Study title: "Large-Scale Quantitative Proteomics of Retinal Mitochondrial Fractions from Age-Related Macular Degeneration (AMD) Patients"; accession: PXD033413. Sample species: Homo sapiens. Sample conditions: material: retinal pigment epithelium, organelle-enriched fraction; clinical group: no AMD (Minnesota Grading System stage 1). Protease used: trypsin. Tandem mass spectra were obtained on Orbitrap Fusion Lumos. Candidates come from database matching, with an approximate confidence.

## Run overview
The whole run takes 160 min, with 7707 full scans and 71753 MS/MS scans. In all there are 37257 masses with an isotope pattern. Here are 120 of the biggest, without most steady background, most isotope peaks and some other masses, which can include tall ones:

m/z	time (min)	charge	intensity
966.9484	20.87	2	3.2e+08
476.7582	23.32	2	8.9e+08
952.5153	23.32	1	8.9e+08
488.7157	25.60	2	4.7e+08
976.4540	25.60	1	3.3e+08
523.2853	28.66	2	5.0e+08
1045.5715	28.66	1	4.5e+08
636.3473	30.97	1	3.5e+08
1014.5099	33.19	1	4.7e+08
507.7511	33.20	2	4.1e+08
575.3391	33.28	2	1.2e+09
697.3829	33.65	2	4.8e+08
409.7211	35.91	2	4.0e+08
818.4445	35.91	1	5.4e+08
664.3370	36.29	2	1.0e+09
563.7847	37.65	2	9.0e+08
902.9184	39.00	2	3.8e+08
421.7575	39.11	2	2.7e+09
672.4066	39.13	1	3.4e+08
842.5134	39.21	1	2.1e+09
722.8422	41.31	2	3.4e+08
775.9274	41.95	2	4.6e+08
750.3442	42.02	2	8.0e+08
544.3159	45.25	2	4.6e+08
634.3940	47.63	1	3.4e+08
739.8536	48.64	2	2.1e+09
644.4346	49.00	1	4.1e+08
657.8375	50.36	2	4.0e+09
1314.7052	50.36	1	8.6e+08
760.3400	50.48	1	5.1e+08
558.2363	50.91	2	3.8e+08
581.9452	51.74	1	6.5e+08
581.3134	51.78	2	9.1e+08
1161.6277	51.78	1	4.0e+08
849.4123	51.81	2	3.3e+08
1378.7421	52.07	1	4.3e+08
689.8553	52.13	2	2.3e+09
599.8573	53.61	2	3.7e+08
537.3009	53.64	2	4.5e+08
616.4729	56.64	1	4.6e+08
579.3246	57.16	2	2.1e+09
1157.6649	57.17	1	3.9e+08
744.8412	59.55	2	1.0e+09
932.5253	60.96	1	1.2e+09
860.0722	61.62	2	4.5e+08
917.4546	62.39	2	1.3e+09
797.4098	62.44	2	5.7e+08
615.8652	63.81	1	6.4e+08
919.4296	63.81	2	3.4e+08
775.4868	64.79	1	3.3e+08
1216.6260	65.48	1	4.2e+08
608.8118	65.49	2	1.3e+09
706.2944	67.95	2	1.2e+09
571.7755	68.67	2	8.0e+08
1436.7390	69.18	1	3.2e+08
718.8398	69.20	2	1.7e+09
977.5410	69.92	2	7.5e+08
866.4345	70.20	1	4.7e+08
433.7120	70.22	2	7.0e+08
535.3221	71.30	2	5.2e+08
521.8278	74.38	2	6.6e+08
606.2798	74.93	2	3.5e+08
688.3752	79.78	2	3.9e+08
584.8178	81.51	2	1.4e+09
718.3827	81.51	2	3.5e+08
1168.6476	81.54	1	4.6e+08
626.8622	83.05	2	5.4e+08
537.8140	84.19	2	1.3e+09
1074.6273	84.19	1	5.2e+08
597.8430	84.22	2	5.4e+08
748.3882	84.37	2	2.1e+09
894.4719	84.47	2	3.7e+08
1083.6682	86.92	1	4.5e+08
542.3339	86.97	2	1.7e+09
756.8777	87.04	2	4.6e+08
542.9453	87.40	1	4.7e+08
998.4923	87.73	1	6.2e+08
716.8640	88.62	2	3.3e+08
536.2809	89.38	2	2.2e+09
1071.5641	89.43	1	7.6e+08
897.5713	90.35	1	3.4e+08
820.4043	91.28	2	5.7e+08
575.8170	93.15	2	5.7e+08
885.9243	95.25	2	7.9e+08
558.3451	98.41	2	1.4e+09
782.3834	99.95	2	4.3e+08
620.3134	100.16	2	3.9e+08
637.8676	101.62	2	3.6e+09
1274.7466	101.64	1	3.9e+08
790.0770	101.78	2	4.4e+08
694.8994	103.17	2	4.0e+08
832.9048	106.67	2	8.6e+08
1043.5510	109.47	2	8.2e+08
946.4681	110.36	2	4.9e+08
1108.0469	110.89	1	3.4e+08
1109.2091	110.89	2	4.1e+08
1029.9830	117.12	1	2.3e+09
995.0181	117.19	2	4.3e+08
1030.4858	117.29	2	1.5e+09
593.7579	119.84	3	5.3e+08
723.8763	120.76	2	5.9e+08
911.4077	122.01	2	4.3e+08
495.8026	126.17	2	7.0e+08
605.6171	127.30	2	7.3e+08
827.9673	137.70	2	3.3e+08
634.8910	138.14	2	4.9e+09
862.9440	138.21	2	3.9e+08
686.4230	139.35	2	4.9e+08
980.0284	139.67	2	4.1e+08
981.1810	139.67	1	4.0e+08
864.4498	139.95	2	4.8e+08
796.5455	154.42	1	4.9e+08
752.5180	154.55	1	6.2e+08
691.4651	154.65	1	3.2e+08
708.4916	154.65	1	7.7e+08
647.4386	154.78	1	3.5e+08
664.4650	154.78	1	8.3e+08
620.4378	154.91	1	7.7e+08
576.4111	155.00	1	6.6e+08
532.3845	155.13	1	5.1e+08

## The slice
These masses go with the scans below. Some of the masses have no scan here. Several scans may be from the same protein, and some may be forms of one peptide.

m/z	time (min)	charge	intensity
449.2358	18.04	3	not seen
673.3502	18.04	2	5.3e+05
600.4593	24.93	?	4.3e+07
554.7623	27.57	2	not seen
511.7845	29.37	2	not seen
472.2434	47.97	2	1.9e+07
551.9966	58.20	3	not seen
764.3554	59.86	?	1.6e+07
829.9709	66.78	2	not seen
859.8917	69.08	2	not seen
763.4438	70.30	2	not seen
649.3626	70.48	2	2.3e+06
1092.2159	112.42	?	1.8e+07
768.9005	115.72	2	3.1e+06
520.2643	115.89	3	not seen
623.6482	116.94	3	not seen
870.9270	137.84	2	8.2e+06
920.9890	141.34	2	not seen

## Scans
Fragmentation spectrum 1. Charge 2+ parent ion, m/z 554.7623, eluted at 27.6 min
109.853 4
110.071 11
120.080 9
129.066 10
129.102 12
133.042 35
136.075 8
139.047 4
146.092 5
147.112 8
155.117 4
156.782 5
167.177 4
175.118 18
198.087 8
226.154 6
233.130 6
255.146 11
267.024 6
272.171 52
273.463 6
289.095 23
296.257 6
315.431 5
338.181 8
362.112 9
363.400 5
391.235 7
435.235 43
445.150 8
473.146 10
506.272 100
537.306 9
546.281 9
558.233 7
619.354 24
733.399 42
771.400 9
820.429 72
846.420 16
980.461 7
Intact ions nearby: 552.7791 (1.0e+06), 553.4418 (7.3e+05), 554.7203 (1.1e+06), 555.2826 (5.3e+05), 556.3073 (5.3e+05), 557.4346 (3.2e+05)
Interpreted peaks: {"y1 +R": 175.118, "y2 +P": 272.171, "y3 +Y": 435.235, "y4 +A": 506.272, "y5 +I": 619.354, "y6 +N": 733.399, "y7 +S": 820.429, "y8 +C[Carbamidomethyl]": 980.461, "b2 +AG": 129.066, "b3 +C[Carbamidomethyl]": 289.095, "y2-NH3": 255.146, "b5-NH3": 473.146, "int(C[Carbamidomethyl]SN)": 362.112, "immonium C(cam)": 133.042, "immonium Y": 136.075}
Plausible peptides:
1) AGC[Carbamidomethyl]SNIAYPR - 99%
Source protein: Sodium/myo-inositol cotransporter (SLC5A3, P53794)

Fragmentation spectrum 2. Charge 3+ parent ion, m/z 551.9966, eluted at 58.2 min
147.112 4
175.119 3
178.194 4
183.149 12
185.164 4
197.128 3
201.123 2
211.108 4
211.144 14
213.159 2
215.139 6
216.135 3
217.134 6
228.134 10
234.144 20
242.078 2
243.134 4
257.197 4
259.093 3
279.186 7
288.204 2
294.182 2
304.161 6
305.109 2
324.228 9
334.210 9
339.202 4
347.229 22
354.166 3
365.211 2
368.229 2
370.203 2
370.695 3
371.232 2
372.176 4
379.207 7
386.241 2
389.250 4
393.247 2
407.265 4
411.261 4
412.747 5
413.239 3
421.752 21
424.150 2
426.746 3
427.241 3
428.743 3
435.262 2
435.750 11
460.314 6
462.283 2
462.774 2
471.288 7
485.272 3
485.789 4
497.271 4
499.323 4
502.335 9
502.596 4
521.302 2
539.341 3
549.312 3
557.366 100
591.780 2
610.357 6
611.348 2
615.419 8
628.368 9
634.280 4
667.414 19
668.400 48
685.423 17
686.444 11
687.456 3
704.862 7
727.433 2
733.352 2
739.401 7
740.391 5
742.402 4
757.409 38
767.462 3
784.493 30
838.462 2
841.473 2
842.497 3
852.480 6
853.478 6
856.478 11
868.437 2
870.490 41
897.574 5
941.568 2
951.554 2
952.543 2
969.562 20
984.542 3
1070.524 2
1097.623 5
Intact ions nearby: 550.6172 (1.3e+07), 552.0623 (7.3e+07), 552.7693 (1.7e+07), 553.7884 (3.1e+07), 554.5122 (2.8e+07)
Interpreted peaks: {"y1 +K": 147.112, "y2 +S": 234.144, "y3 +I": 347.229, "y4 +I": 460.314, "y5 +P": 557.366, "y5++": 279.186, "y6 +Q": 685.423, "y7 +V": 784.493, "y8 +I": 897.574, "b2 +KK": 257.197, "b3 +E": 386.241, "b4 +L": 499.323, "b5 +E": 628.368, "b6 +E": 757.409, "b6++": 379.207, "b7 +I": 870.490, "b7++": 435.750, "b8 +V": 969.562, "b9 +Q": 1097.623, "b9++": 549.312, "y2-H2O": 216.135, "y6-H2O": 667.414, "y6-NH3": 668.400, "y6-H2O++": 334.210, "y7-NH3": 767.462, "b3-H2O": 368.229, "b5-H2O": 610.357, "b6-H2O": 739.401, "b6-H2O++": 370.203, "b6-NH3++": 370.695, "b7-H2O": 852.480, "b7-H2O++": 426.746, "b8-H2O": 951.554, "a7": 842.497, "a8": 941.568, "int(PI-CO)": 183.149, "int(IV-CO)": 185.164, "int(IS)": 201.123, "int(PI)": 211.144, "int(IV)": 213.159, "int(EL-CO)": 215.139, "int(VQ)": 228.134, "int(EL)": 243.134, "int(EE)": 259.093, "int(PII)": 324.228, "int(QPI)": 339.202, "int(ELE-H2O)": 354.166, "int(KEL)": 371.232, "int(ELE)": 372.176, "int(PIIS)": 411.261, "b7-H2O 13C": 853.478}
Plausible peptides:
1) KKELEEIVQPIISK - 99%
Source protein: Endoplasmic reticulum chaperone BiP (HSPA5, P11021)

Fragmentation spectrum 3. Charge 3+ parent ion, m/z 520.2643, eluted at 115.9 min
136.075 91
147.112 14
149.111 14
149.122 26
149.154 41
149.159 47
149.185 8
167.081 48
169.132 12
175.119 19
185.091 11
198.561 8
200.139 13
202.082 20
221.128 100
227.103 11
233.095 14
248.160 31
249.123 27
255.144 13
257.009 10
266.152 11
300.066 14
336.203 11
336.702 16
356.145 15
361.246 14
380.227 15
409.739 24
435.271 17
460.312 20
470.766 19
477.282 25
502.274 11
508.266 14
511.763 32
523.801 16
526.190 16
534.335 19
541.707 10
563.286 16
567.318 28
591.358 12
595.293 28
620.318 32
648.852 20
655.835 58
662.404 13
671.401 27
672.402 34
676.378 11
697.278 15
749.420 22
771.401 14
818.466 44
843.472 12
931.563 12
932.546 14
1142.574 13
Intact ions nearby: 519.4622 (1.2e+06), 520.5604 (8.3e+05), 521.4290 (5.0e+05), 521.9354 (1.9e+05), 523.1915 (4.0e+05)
Interpreted peaks: {"y1 +K": 147.112, "y2 +T": 248.160, "y3 +L": 361.246, "y4 +V": 460.312, "y5 +M": 591.358, "y7 +SA": 749.420, "y10 +E[Cation:Na]EI": 1142.574, "y11++ +P": 620.318, "y12++ +A": 655.835, "b2 +TF": 249.123, "b6": 697.278, "a2": 221.128}
Plausible peptides:
1) TFAPEEISAMVLTK with a sodium ion in place of a proton (+21.982 Da); the site is not settled - 90%
Source protein: Endoplasmic reticulum chaperone BiP (HSPA5, P11021)

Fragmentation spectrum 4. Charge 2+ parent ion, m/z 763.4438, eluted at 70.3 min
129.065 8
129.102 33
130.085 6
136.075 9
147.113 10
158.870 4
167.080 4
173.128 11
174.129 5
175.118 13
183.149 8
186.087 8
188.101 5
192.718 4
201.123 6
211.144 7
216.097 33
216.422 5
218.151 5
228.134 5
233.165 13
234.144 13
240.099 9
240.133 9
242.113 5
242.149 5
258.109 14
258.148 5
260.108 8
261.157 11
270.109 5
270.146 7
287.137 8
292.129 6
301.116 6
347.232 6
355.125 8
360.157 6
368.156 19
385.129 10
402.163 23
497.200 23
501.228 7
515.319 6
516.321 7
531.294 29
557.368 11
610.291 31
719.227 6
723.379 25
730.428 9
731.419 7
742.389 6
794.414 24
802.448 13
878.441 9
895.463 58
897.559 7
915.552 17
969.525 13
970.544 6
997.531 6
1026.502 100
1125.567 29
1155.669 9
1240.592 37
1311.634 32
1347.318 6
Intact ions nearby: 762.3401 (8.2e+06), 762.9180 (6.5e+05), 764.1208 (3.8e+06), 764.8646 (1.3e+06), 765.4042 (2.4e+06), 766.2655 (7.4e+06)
Against scan 2, the neutral mass is about 128.09 Da lighter. Shared peaks include scan 2's y1, y2, y3, y5 and y8. Shifted by that mass: scan 2's b3 to 258.148 (b2 here), b7 to 742.389 (b6 here), b9 to 969.525 (b8 here).
Interpreted peaks: {"y1 +K": 147.113, "y2 +S": 234.144, "y3 +I": 347.232, "y5 +PI": 557.368, "y8 +IVQ": 897.559, "y10 +EE": 1155.669, "b2 +KE": 258.148, "b6": 742.389, "b8 +VQ": 969.525, "y1-H2O": 129.102, "y1-NH3": 130.085, "b2-H2O": 240.133}
Plausible peptides:
1) KELEEIVQPIISK - 90%
Source protein: Endoplasmic reticulum chaperone BiP (HSPA5, P11021)

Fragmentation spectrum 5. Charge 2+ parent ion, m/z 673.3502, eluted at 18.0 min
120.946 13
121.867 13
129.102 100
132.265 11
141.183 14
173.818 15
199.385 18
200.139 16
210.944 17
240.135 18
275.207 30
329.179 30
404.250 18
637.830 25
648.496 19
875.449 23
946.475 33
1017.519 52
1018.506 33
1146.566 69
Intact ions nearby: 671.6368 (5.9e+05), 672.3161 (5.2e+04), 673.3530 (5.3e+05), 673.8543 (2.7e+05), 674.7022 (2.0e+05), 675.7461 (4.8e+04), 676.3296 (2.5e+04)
Interpreted peaks: {"y2 +KK": 275.207, "y3 +E": 404.250, "y7": 875.449, "y8 +A": 946.475, "y9 +A": 1017.519, "y10 +E": 1146.566, "y11++ +K": 637.830, "b2 +AK": 200.139, "b3 +E": 329.179, "y1-H2O": 129.102}
Plausible peptides:
1) AKEAAEQDVEKK - 99%
Source protein: Large ribosomal subunit protein eL13 (RPL13, P26373)

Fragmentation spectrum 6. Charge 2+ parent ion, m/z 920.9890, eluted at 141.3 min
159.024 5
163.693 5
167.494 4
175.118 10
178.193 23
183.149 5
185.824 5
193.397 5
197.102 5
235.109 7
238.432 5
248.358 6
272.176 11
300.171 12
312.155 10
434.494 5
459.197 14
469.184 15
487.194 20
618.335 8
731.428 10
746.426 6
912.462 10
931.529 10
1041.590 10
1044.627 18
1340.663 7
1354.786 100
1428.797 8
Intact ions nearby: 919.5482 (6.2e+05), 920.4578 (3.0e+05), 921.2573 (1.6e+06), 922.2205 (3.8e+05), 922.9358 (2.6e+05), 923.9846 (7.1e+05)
Interpreted peaks: {"y1 +R": 175.118, "y5": 618.335, "y6 +L": 731.428, "y8 +SL": 931.529, "y9 +L": 1044.627, "y12 +PNV": 1354.786, "y13++ +H": 746.426, "b4": 487.194, "b4-H2O": 469.184, "a2": 235.109, "a4": 459.197, "prec-NH3++": 912.462}
Plausible peptides:
1) DFSHPNVLSLLGIC[Carbamidomethyl]LR - 90%
Source protein: Hepatocyte growth factor receptor (MET, P08581)

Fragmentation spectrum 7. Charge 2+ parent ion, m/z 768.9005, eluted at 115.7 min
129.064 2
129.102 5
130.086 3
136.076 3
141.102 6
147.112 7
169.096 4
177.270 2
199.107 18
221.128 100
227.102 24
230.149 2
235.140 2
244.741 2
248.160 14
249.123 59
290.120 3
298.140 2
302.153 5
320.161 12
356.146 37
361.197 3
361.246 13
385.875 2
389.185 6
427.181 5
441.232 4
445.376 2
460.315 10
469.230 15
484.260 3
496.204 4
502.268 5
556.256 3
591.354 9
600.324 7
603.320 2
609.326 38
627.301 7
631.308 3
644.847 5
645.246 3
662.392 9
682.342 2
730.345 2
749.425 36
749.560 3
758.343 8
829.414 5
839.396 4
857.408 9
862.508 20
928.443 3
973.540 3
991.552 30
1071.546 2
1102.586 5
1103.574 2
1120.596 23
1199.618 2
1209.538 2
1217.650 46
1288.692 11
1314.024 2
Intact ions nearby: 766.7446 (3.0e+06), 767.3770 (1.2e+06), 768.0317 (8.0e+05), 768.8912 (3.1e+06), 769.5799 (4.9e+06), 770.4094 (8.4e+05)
Compared with scan 3, this peptide measures about 21.98 Da lighter. Recurring here: that scan's b2, y1, y2, y3, y4, y5 and y7. Shifted by that mass, divided by the ion's charge: that scan's y10 to 1120.596, y11++ to 609.326, y12++ to 644.847.
Interpreted peaks: {"y1 +K": 147.112, "y2 +T": 248.160, "y3 +L": 361.246, "y4 +V": 460.315, "y5 +M": 591.354, "y6 +A": 662.392, "y7 +S": 749.425, "y8 +I": 862.508, "y9 +E": 991.552, "y10 +E": 1120.596, "y11 +P": 1217.650, "y11++": 609.326, "y12 +A": 1288.692, "y12++": 644.847, "b2 +TF": 249.123, "b3 +A": 320.161, "y1-H2O": 129.102, "y1-NH3": 130.086, "y2-H2O": 230.149, "y9-H2O": 973.540, "y10-H2O": 1102.586, "y10-NH3": 1103.574, "y11-H2O++": 600.324, "b3-H2O": 302.153, "b8-H2O": 857.408, "b9-H2O": 928.443, "a2": 221.128, "int(AP-CO)": 141.102, "int(AP)": 169.096, "int(PE-CO)": 199.107, "int(PE)": 227.102, "int(SAM)": 290.120, "int(APE)": 298.140, "int(PEE)": 356.146, "int(SAMV)": 389.185, "int(APEE)": 427.181, "int(PEEI)": 469.230, "int(PEEISA)": 627.301}
Plausible peptides:
1) TFAPEEISAMVLTK - 99%
Source protein: Endoplasmic reticulum chaperone BiP (HSPA5, P11021)

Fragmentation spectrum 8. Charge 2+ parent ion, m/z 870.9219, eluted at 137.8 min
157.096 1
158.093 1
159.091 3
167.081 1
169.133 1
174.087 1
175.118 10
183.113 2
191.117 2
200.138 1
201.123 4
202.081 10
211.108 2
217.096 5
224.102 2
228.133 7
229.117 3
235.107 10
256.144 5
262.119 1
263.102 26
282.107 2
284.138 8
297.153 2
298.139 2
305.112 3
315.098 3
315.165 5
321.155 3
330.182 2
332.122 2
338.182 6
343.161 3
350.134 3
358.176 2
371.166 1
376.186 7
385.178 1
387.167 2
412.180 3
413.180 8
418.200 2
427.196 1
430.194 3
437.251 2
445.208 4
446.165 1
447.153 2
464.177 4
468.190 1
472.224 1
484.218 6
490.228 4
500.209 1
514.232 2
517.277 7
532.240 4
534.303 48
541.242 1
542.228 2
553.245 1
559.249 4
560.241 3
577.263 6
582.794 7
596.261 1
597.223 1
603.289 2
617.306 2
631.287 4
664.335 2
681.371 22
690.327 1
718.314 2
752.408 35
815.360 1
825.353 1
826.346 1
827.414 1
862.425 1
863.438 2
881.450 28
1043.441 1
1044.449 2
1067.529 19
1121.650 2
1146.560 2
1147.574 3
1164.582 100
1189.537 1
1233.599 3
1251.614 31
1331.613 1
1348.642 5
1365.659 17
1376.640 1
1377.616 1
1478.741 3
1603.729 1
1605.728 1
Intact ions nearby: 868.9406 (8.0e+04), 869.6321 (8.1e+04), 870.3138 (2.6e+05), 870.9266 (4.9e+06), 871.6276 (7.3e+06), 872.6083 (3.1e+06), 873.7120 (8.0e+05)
Interpreted peaks: {"y1 +R": 175.118, "y2 +Y": 338.182, "y3 +V": 437.251, "y4 +P": 534.303, "y5 +F": 681.371, "y6 +A": 752.408, "y7 +E": 881.450, "y8 +W": 1067.529, "y9 +P": 1164.582, "y9++": 582.794, "y10 +S": 1251.614, "y11 +N": 1365.659, "y12 +L": 1478.741, "b2 +FD": 263.102, "b3 +L": 376.186, "b4 +N": 490.228, "b5 +S": 577.263, "y1-NH3": 158.093, "y2-NH3": 321.155, "y4-NH3": 517.277, "y7-H2O": 863.438, "y10-H2O": 1233.599, "y10-H2O++": 617.306, "y11-NH3": 1348.642, "b3-H2O": 358.176, "b5-H2O": 559.249, "b9-NH3": 1043.441, "b10-H2O": 1189.537, "a2": 235.107, "int(NS-CO)": 174.087, "int(LN-CO)": 200.138, "int(DL-CO)": 201.123, "int(NS)": 202.081, "int(LN)": 228.133, "int(DL)": 229.117, "int(PW-CO)": 256.144, "int(PW)": 284.138, "int(LNS-H2O)": 297.153, "int(LNS)": 315.165, "int(DLN)": 343.161, "int(WEA)": 387.167, "int(PWE)": 413.180, "int(DLNS)": 430.194, "int(EAFP)": 445.208, "int(PWEA)": 484.218, "int(SPWE)": 500.209, "int(PWEAF)": 631.287, "immonium W": 159.091, "b9-NH3 13C": 1044.449}
Plausible peptides:
1) FDLNSPWEAFPVYR - 99%
Source protein: NADH dehydrogenase [ubiquinone] iron-sulfur protein 3, mitochondrial (NDUFS3, O75489)

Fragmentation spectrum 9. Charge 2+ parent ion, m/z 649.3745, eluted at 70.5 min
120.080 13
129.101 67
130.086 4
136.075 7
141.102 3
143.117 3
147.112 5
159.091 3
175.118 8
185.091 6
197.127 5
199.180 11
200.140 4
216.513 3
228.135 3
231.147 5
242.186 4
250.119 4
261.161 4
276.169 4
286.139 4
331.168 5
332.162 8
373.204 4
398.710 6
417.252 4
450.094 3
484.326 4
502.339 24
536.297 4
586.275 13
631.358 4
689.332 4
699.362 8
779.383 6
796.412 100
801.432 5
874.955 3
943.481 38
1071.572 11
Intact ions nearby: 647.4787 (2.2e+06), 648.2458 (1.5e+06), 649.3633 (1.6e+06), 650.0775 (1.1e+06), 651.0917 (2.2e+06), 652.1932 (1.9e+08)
Interpreted peaks: {"y1 +R": 175.118, "y5": 586.275, "y6 +L": 699.362, "y7 +P": 796.412, "y7++": 398.710, "y8 +F": 943.481, "y9 +K": 1071.572, "y9++": 536.297, "b4": 502.339, "y7-NH3": 779.383, "b4-H2O": 484.326, "a2": 199.180, "int(LK)": 242.186, "int(KF)": 276.169, "immonium F": 120.080}
Plausible peptides:
1) LLKFPLGPC[Carbamidomethyl]PR - 99%
Source protein: Lysosomal acid phosphatase (ACP2, P11117)

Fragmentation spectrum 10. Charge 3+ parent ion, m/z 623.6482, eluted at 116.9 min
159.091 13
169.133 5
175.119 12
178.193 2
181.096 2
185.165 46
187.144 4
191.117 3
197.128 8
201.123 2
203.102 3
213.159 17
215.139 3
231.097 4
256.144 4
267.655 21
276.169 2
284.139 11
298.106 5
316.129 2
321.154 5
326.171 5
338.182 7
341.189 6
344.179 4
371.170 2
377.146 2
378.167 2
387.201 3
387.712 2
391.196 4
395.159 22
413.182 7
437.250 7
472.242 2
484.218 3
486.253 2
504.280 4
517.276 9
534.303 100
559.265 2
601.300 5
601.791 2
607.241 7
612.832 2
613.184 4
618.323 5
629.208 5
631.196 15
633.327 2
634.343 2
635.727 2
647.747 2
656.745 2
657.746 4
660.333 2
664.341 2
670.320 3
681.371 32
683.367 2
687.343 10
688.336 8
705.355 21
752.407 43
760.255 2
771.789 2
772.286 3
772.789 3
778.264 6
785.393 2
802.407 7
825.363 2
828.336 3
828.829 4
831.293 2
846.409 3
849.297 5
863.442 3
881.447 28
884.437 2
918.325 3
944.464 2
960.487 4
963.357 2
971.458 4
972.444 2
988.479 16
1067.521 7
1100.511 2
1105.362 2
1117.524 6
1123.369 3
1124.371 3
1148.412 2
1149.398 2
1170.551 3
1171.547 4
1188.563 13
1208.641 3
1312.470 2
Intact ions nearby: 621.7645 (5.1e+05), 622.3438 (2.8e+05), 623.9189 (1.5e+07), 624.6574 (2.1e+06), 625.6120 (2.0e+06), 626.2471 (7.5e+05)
Relative to scan 8, the neutral mass is about 128.09 Da heavier. Recurring here: that scan's y1, y2, y3, y4, y5, y6, y7 and y8. Moved by the same mass: that scan's b2 to 391.196 (b3 here), b3 to 504.280 (b4 here), b4 to 618.323 (b5 here), b5 to 705.355 (b6 here).
Interpreted peaks: {"y1 +R": 175.119, "y2 +Y": 338.182, "y3 +V": 437.250, "y4 +P": 534.303, "y4++": 267.655, "y5 +F": 681.371, "y5++": 341.189, "y6 +A": 752.407, "y7 +E": 881.447, "y8 +W": 1067.521, "b2 +KF": 276.169, "b3 +D": 391.196, "b4 +L": 504.280, "b5 +N": 618.323, "b6 +S": 705.355, "b7 +P": 802.407, "b8 +W": 988.479, "b9 +E": 1117.524, "b9++": 559.265, "b10 +A": 1188.563, "y2-NH3": 321.154, "y4-NH3": 517.276, "y5-NH3": 664.341, "y7-H2O": 863.442, "b5-NH3": 601.300, "b6-H2O": 687.343, "b6-H2O++": 344.179, "b8-NH3": 971.458, "b9-NH3": 1100.511, "b10-H2O": 1170.551, "b10-NH3": 1171.547, "a8": 960.487, "int(PV-CO)": 169.133, "int(PV)": 197.128, "int(PW-CO)": 256.144, "int(PW)": 284.139, "int(WE)": 316.129, "int(SPW)": 371.170, "int(PWE)": 413.182, "int(PWEA)": 484.218, "immonium W": 159.091}
Plausible peptides:
1) KFDLNSPWEAFPVYR - 99%
Source protein: NADH dehydrogenase [ubiquinone] iron-sulfur protein 3, mitochondrial (NDUFS3, O75489)

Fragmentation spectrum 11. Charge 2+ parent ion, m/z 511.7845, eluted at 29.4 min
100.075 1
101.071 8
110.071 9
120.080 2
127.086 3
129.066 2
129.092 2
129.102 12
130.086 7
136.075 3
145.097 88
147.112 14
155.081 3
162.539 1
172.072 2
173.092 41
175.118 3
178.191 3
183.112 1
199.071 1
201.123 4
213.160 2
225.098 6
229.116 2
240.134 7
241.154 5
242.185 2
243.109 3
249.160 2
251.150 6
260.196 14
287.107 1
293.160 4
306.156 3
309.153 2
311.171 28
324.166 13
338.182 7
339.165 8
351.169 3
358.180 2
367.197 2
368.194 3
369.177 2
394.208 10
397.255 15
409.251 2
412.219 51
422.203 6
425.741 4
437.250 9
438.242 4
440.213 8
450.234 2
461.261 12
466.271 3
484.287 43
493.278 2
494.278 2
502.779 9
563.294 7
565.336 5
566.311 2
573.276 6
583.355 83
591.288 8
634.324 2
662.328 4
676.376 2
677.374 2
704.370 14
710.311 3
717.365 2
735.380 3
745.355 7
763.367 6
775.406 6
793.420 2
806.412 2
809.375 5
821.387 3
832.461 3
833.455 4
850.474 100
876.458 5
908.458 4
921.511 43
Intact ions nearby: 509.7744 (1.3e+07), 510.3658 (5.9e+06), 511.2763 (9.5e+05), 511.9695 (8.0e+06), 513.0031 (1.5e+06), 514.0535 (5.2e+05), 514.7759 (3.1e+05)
Interpreted peaks: {"y1 +K": 147.112, "y2 +L": 260.196, "y3 +H": 397.255, "y4 +S": 484.287, "y5 +V": 583.355, "y8 +D[Dehydrated]GI": 850.474, "y8++": 425.741, "y9 +A": 921.511, "y9++": 461.261, "b2 +TA": 173.092, "b5 +D[Dehydrated]GI": 440.213, "b8 +VSH": 763.367, "b9 +L": 876.458, "y1-H2O": 129.102, "y1-NH3": 130.086, "y2-H2O": 242.185, "y8-H2O": 832.461, "y8-NH3": 833.455, "b2-H2O": 155.081, "b5-H2O": 422.203, "b8-H2O": 745.355, "a2": 145.097, "a5": 412.219, "a8": 735.380, "prec-H2O++": 502.779, "int(IV)": 213.160, "int(SH)": 225.098, "int(HL)": 251.150, "int(VSH-H2O)": 306.156, "int(VSH)": 324.166, "int(SHL)": 338.182, "int(AD[Dehydrated]GI)": 339.165, "int(D[Dehydrated]GIV)": 367.197, "int(IVSH)": 437.250, "immonium H": 110.071}
Plausible peptides:
1) TAD[Dehydrated]GIVSHLK - 85%
Source protein: Protein disulfide-isomerase A3 (PDIA3, P30101)

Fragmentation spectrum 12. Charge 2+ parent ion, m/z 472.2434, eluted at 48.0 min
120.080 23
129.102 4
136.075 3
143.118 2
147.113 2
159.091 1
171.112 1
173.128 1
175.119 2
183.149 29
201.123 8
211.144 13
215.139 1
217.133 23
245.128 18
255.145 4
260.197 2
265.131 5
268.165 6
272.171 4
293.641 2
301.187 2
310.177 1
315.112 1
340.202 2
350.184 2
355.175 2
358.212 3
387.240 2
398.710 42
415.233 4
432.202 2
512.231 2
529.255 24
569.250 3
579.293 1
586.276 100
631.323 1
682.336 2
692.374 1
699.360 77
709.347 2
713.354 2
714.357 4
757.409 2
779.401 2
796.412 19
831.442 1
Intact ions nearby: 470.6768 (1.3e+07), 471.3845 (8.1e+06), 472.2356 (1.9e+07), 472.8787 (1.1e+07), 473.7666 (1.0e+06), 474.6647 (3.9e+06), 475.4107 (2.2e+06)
Compared with scan 9, this peptide measures about 354.26 Da lighter. Shared peaks include scan 9's y1, y5, y6, y7 and y7++.
Interpreted peaks: {"y1 +R": 175.119, "y2 +P": 272.171, "y3 +C[Carbamidomethyl]": 432.202, "y4 +P": 529.255, "y4++": 265.131, "y5 +G": 586.276, "y5++": 293.641, "y6 +L": 699.360, "y6++": 350.184, "y7 +P": 796.412, "y7++": 398.710, "b2 +FP": 245.128, "b3 +L": 358.212, "b4 +G": 415.233, "y2-NH3": 255.145, "y4-NH3": 512.231, "y5-NH3": 569.250, "y6-NH3": 682.336, "b3-H2O": 340.202, "a2": 217.133, "a4": 387.240, "int(LG-CO)": 143.118, "int(LG)": 171.112, "int(PL-CO)": 183.149, "int(PL)": 211.144, "int(PLG)": 268.165, "int(GPC[Carbamidomethyl])": 315.112, "immonium F": 120.080}
Plausible peptides:
1) FPLGPC[Carbamidomethyl]PR - 99%
Source protein: Lysosomal acid phosphatase (ACP2, P11117)

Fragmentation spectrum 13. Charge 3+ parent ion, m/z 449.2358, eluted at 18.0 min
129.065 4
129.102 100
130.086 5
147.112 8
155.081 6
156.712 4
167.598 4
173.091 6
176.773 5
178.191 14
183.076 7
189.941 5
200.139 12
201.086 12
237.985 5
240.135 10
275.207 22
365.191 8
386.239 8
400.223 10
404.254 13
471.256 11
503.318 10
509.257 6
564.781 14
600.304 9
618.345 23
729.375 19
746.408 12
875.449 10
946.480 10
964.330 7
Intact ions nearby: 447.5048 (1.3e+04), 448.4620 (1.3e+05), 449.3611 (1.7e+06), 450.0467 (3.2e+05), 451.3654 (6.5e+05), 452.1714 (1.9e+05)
Same neutral mass as scan 5, at another charge and at about the same time. Shared peaks include that scan's b2, y2, y3, y7 and y8.
Interpreted peaks: {"y1 +K": 147.112, "y2 +K": 275.207, "y3 +E": 404.254, "y4 +V": 503.318, "y5 +D": 618.345, "y6 +Q": 746.408, "y7 +E": 875.449, "y8 +A": 946.480, "y9++ +A": 509.257, "b2 +AK": 200.139, "b4 +EA": 400.223, "b5 +A": 471.256, "b6 +E": 600.304, "y1-H2O": 129.102, "y1-NH3": 130.086, "y3-H2O": 386.239, "y6-NH3": 729.375, "y6-NH3++": 365.191, "y10-H2O++": 564.781, "int(EA-CO)": 173.091, "int(EA-H2O)": 183.076, "int(EA)": 201.086}
Plausible peptides:
1) AKEAAEQDVEKK - 99%
Source protein: Large ribosomal subunit protein eL13 (RPL13, P26373)

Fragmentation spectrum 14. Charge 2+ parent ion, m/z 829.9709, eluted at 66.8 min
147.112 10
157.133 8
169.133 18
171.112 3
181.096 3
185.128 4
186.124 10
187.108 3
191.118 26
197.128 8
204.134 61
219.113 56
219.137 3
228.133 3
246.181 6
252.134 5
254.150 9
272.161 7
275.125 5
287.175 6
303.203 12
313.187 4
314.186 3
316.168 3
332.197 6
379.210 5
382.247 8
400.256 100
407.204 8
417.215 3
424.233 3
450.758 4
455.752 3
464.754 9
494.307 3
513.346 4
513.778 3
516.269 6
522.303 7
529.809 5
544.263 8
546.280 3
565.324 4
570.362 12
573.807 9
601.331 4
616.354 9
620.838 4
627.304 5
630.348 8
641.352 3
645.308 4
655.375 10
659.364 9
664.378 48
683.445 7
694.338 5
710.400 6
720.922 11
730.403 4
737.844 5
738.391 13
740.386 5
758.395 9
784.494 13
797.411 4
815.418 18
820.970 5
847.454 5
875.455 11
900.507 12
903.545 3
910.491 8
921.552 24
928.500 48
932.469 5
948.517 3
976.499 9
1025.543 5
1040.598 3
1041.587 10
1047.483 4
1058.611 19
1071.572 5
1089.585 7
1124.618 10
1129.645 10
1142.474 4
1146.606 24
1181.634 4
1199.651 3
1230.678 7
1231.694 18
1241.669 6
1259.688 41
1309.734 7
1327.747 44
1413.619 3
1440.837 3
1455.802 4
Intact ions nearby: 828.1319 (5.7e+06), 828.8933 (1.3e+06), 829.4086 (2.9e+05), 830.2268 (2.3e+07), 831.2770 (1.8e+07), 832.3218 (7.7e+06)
Interpreted peaks: {"y1 +K": 147.112, "y2 +G": 204.134, "y3 +V": 303.203, "y4 +P": 400.256, "y6 +GL": 570.362, "y7 +L": 683.445, "y8 +T": 784.494, "y9 +H": 921.552, "y10 +H": 1058.611, "y10++": 529.809, "y11 +A": 1129.645, "y11++": 565.324, "y13 +PT": 1327.747, "y13++": 664.378, "y14 +L": 1440.837, "y14++": 720.922, "b2 +FA": 219.113, "b3 +L": 332.197, "b6 +PTA": 601.331, "b7 +H": 738.391, "b8 +H": 875.455, "b9 +T": 976.499, "b10 +L": 1089.585, "b11 +G": 1146.606, "b11++": 573.807, "b12 +L": 1259.688, "b12++": 630.348, "b14 +PV": 1455.802, "y2-H2O": 186.124, "y2-NH3": 187.108, "y4-H2O": 382.247, "y9-H2O": 903.545, "y10-H2O": 1040.598, "y10-NH3": 1041.587, "y13-H2O": 1309.734, "y13-H2O++": 655.375, "b3-H2O": 314.186, "b10-H2O": 1071.572, "b12-H2O": 1241.669, "a2": 191.118, "a7": 710.400, "a8": 847.454, "a12": 1231.694, "prec-H2O++": 820.970, "int(AL-CO)": 157.133, "int(PV-CO)": 169.133, "int(LG)": 171.112, "int(AL)": 185.128, "int(PV)": 197.128, "int(PVG)": 254.150, "int(TLG)": 272.161, "int(HH)": 275.125, "int(PTAH)": 407.204, "int(PTAHH)": 544.263, "int(PTAHHT)": 645.308}
Plausible peptides:
1) FALPTAHHTLGLPVGK - 99%
Source protein: NADH-cytochrome b5 reductase 1 (CYB5R1, Q9UHQ9)

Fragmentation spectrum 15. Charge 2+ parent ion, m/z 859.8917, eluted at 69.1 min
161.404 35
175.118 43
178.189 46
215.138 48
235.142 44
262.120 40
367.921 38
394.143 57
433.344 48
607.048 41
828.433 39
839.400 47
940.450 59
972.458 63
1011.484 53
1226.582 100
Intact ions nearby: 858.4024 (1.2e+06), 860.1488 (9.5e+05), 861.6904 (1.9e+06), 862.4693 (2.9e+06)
Interpreted peaks: {"y1 +R": 175.118, "y7": 839.400, "y8 +T": 940.450, "y9 +A": 1011.484, "y11 +TN": 1226.582, "b3 +MFD": 394.143}
Plausible peptides:
1) MFDVTNATTFSNSQR - 90%
Source protein: Ras-related protein Rab-7L1 (RAB29, O14966)

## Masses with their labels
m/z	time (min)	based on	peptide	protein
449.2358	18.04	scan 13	AKEAAEQDVEKK	RPL13
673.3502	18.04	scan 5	AKEAAEQDVEKK	RPL13
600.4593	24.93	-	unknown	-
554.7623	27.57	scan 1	AGC[Carbamidomethyl]SNIAYPR	SLC5A3
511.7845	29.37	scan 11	TAD[Dehydrated]GIVSHLK	PDIA3
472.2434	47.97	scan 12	FPLGPC[Carbamidomethyl]PR	ACP2
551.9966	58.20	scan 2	KKELEEIVQPIISK	HSPA5
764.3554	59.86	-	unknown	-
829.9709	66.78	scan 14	FALPTAHHTLGLPVGK	CYB5R1
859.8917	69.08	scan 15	MFDVTNATTFSNSQR	RAB29
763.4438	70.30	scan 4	KELEEIVQPIISK	HSPA5
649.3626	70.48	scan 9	LLKFPLGPC[Carbamidomethyl]PR	ACP2
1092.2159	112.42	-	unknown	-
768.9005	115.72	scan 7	TFAPEEISAMVLTK	HSPA5
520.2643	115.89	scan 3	TFAPEEISAMVLTK and a sodium ion in place of a proton (+21.982 Da), position not fixed by the fragments	HSPA5
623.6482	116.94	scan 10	KFDLNSPWEAFPVYR	NDUFS3
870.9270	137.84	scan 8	FDLNSPWEAFPVYR	NDUFS3
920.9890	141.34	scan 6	DFSHPNVLSLLGIC[Carbamidomethyl]LR	MET

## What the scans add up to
- Scans 2, 3, 4 and 7: 3 peptides of Endoplasmic reticulum chaperone BiP (HSPA5, P11021). These scans cover residues 139-152 and 620-633 of its 654 residues.
- Scans 8 and 10: 2 peptides of NADH dehydrogenase [ubiquinone] iron-sulfur protein 3, mitochondrial (NDUFS3, O75489). These scans cover residues 232-246 of its 264 residues.
- Scans 9 and 12: 2 peptides of Lysosomal acid phosphatase (ACP2, P11117). These scans cover residues 151-161 of its 423 residues.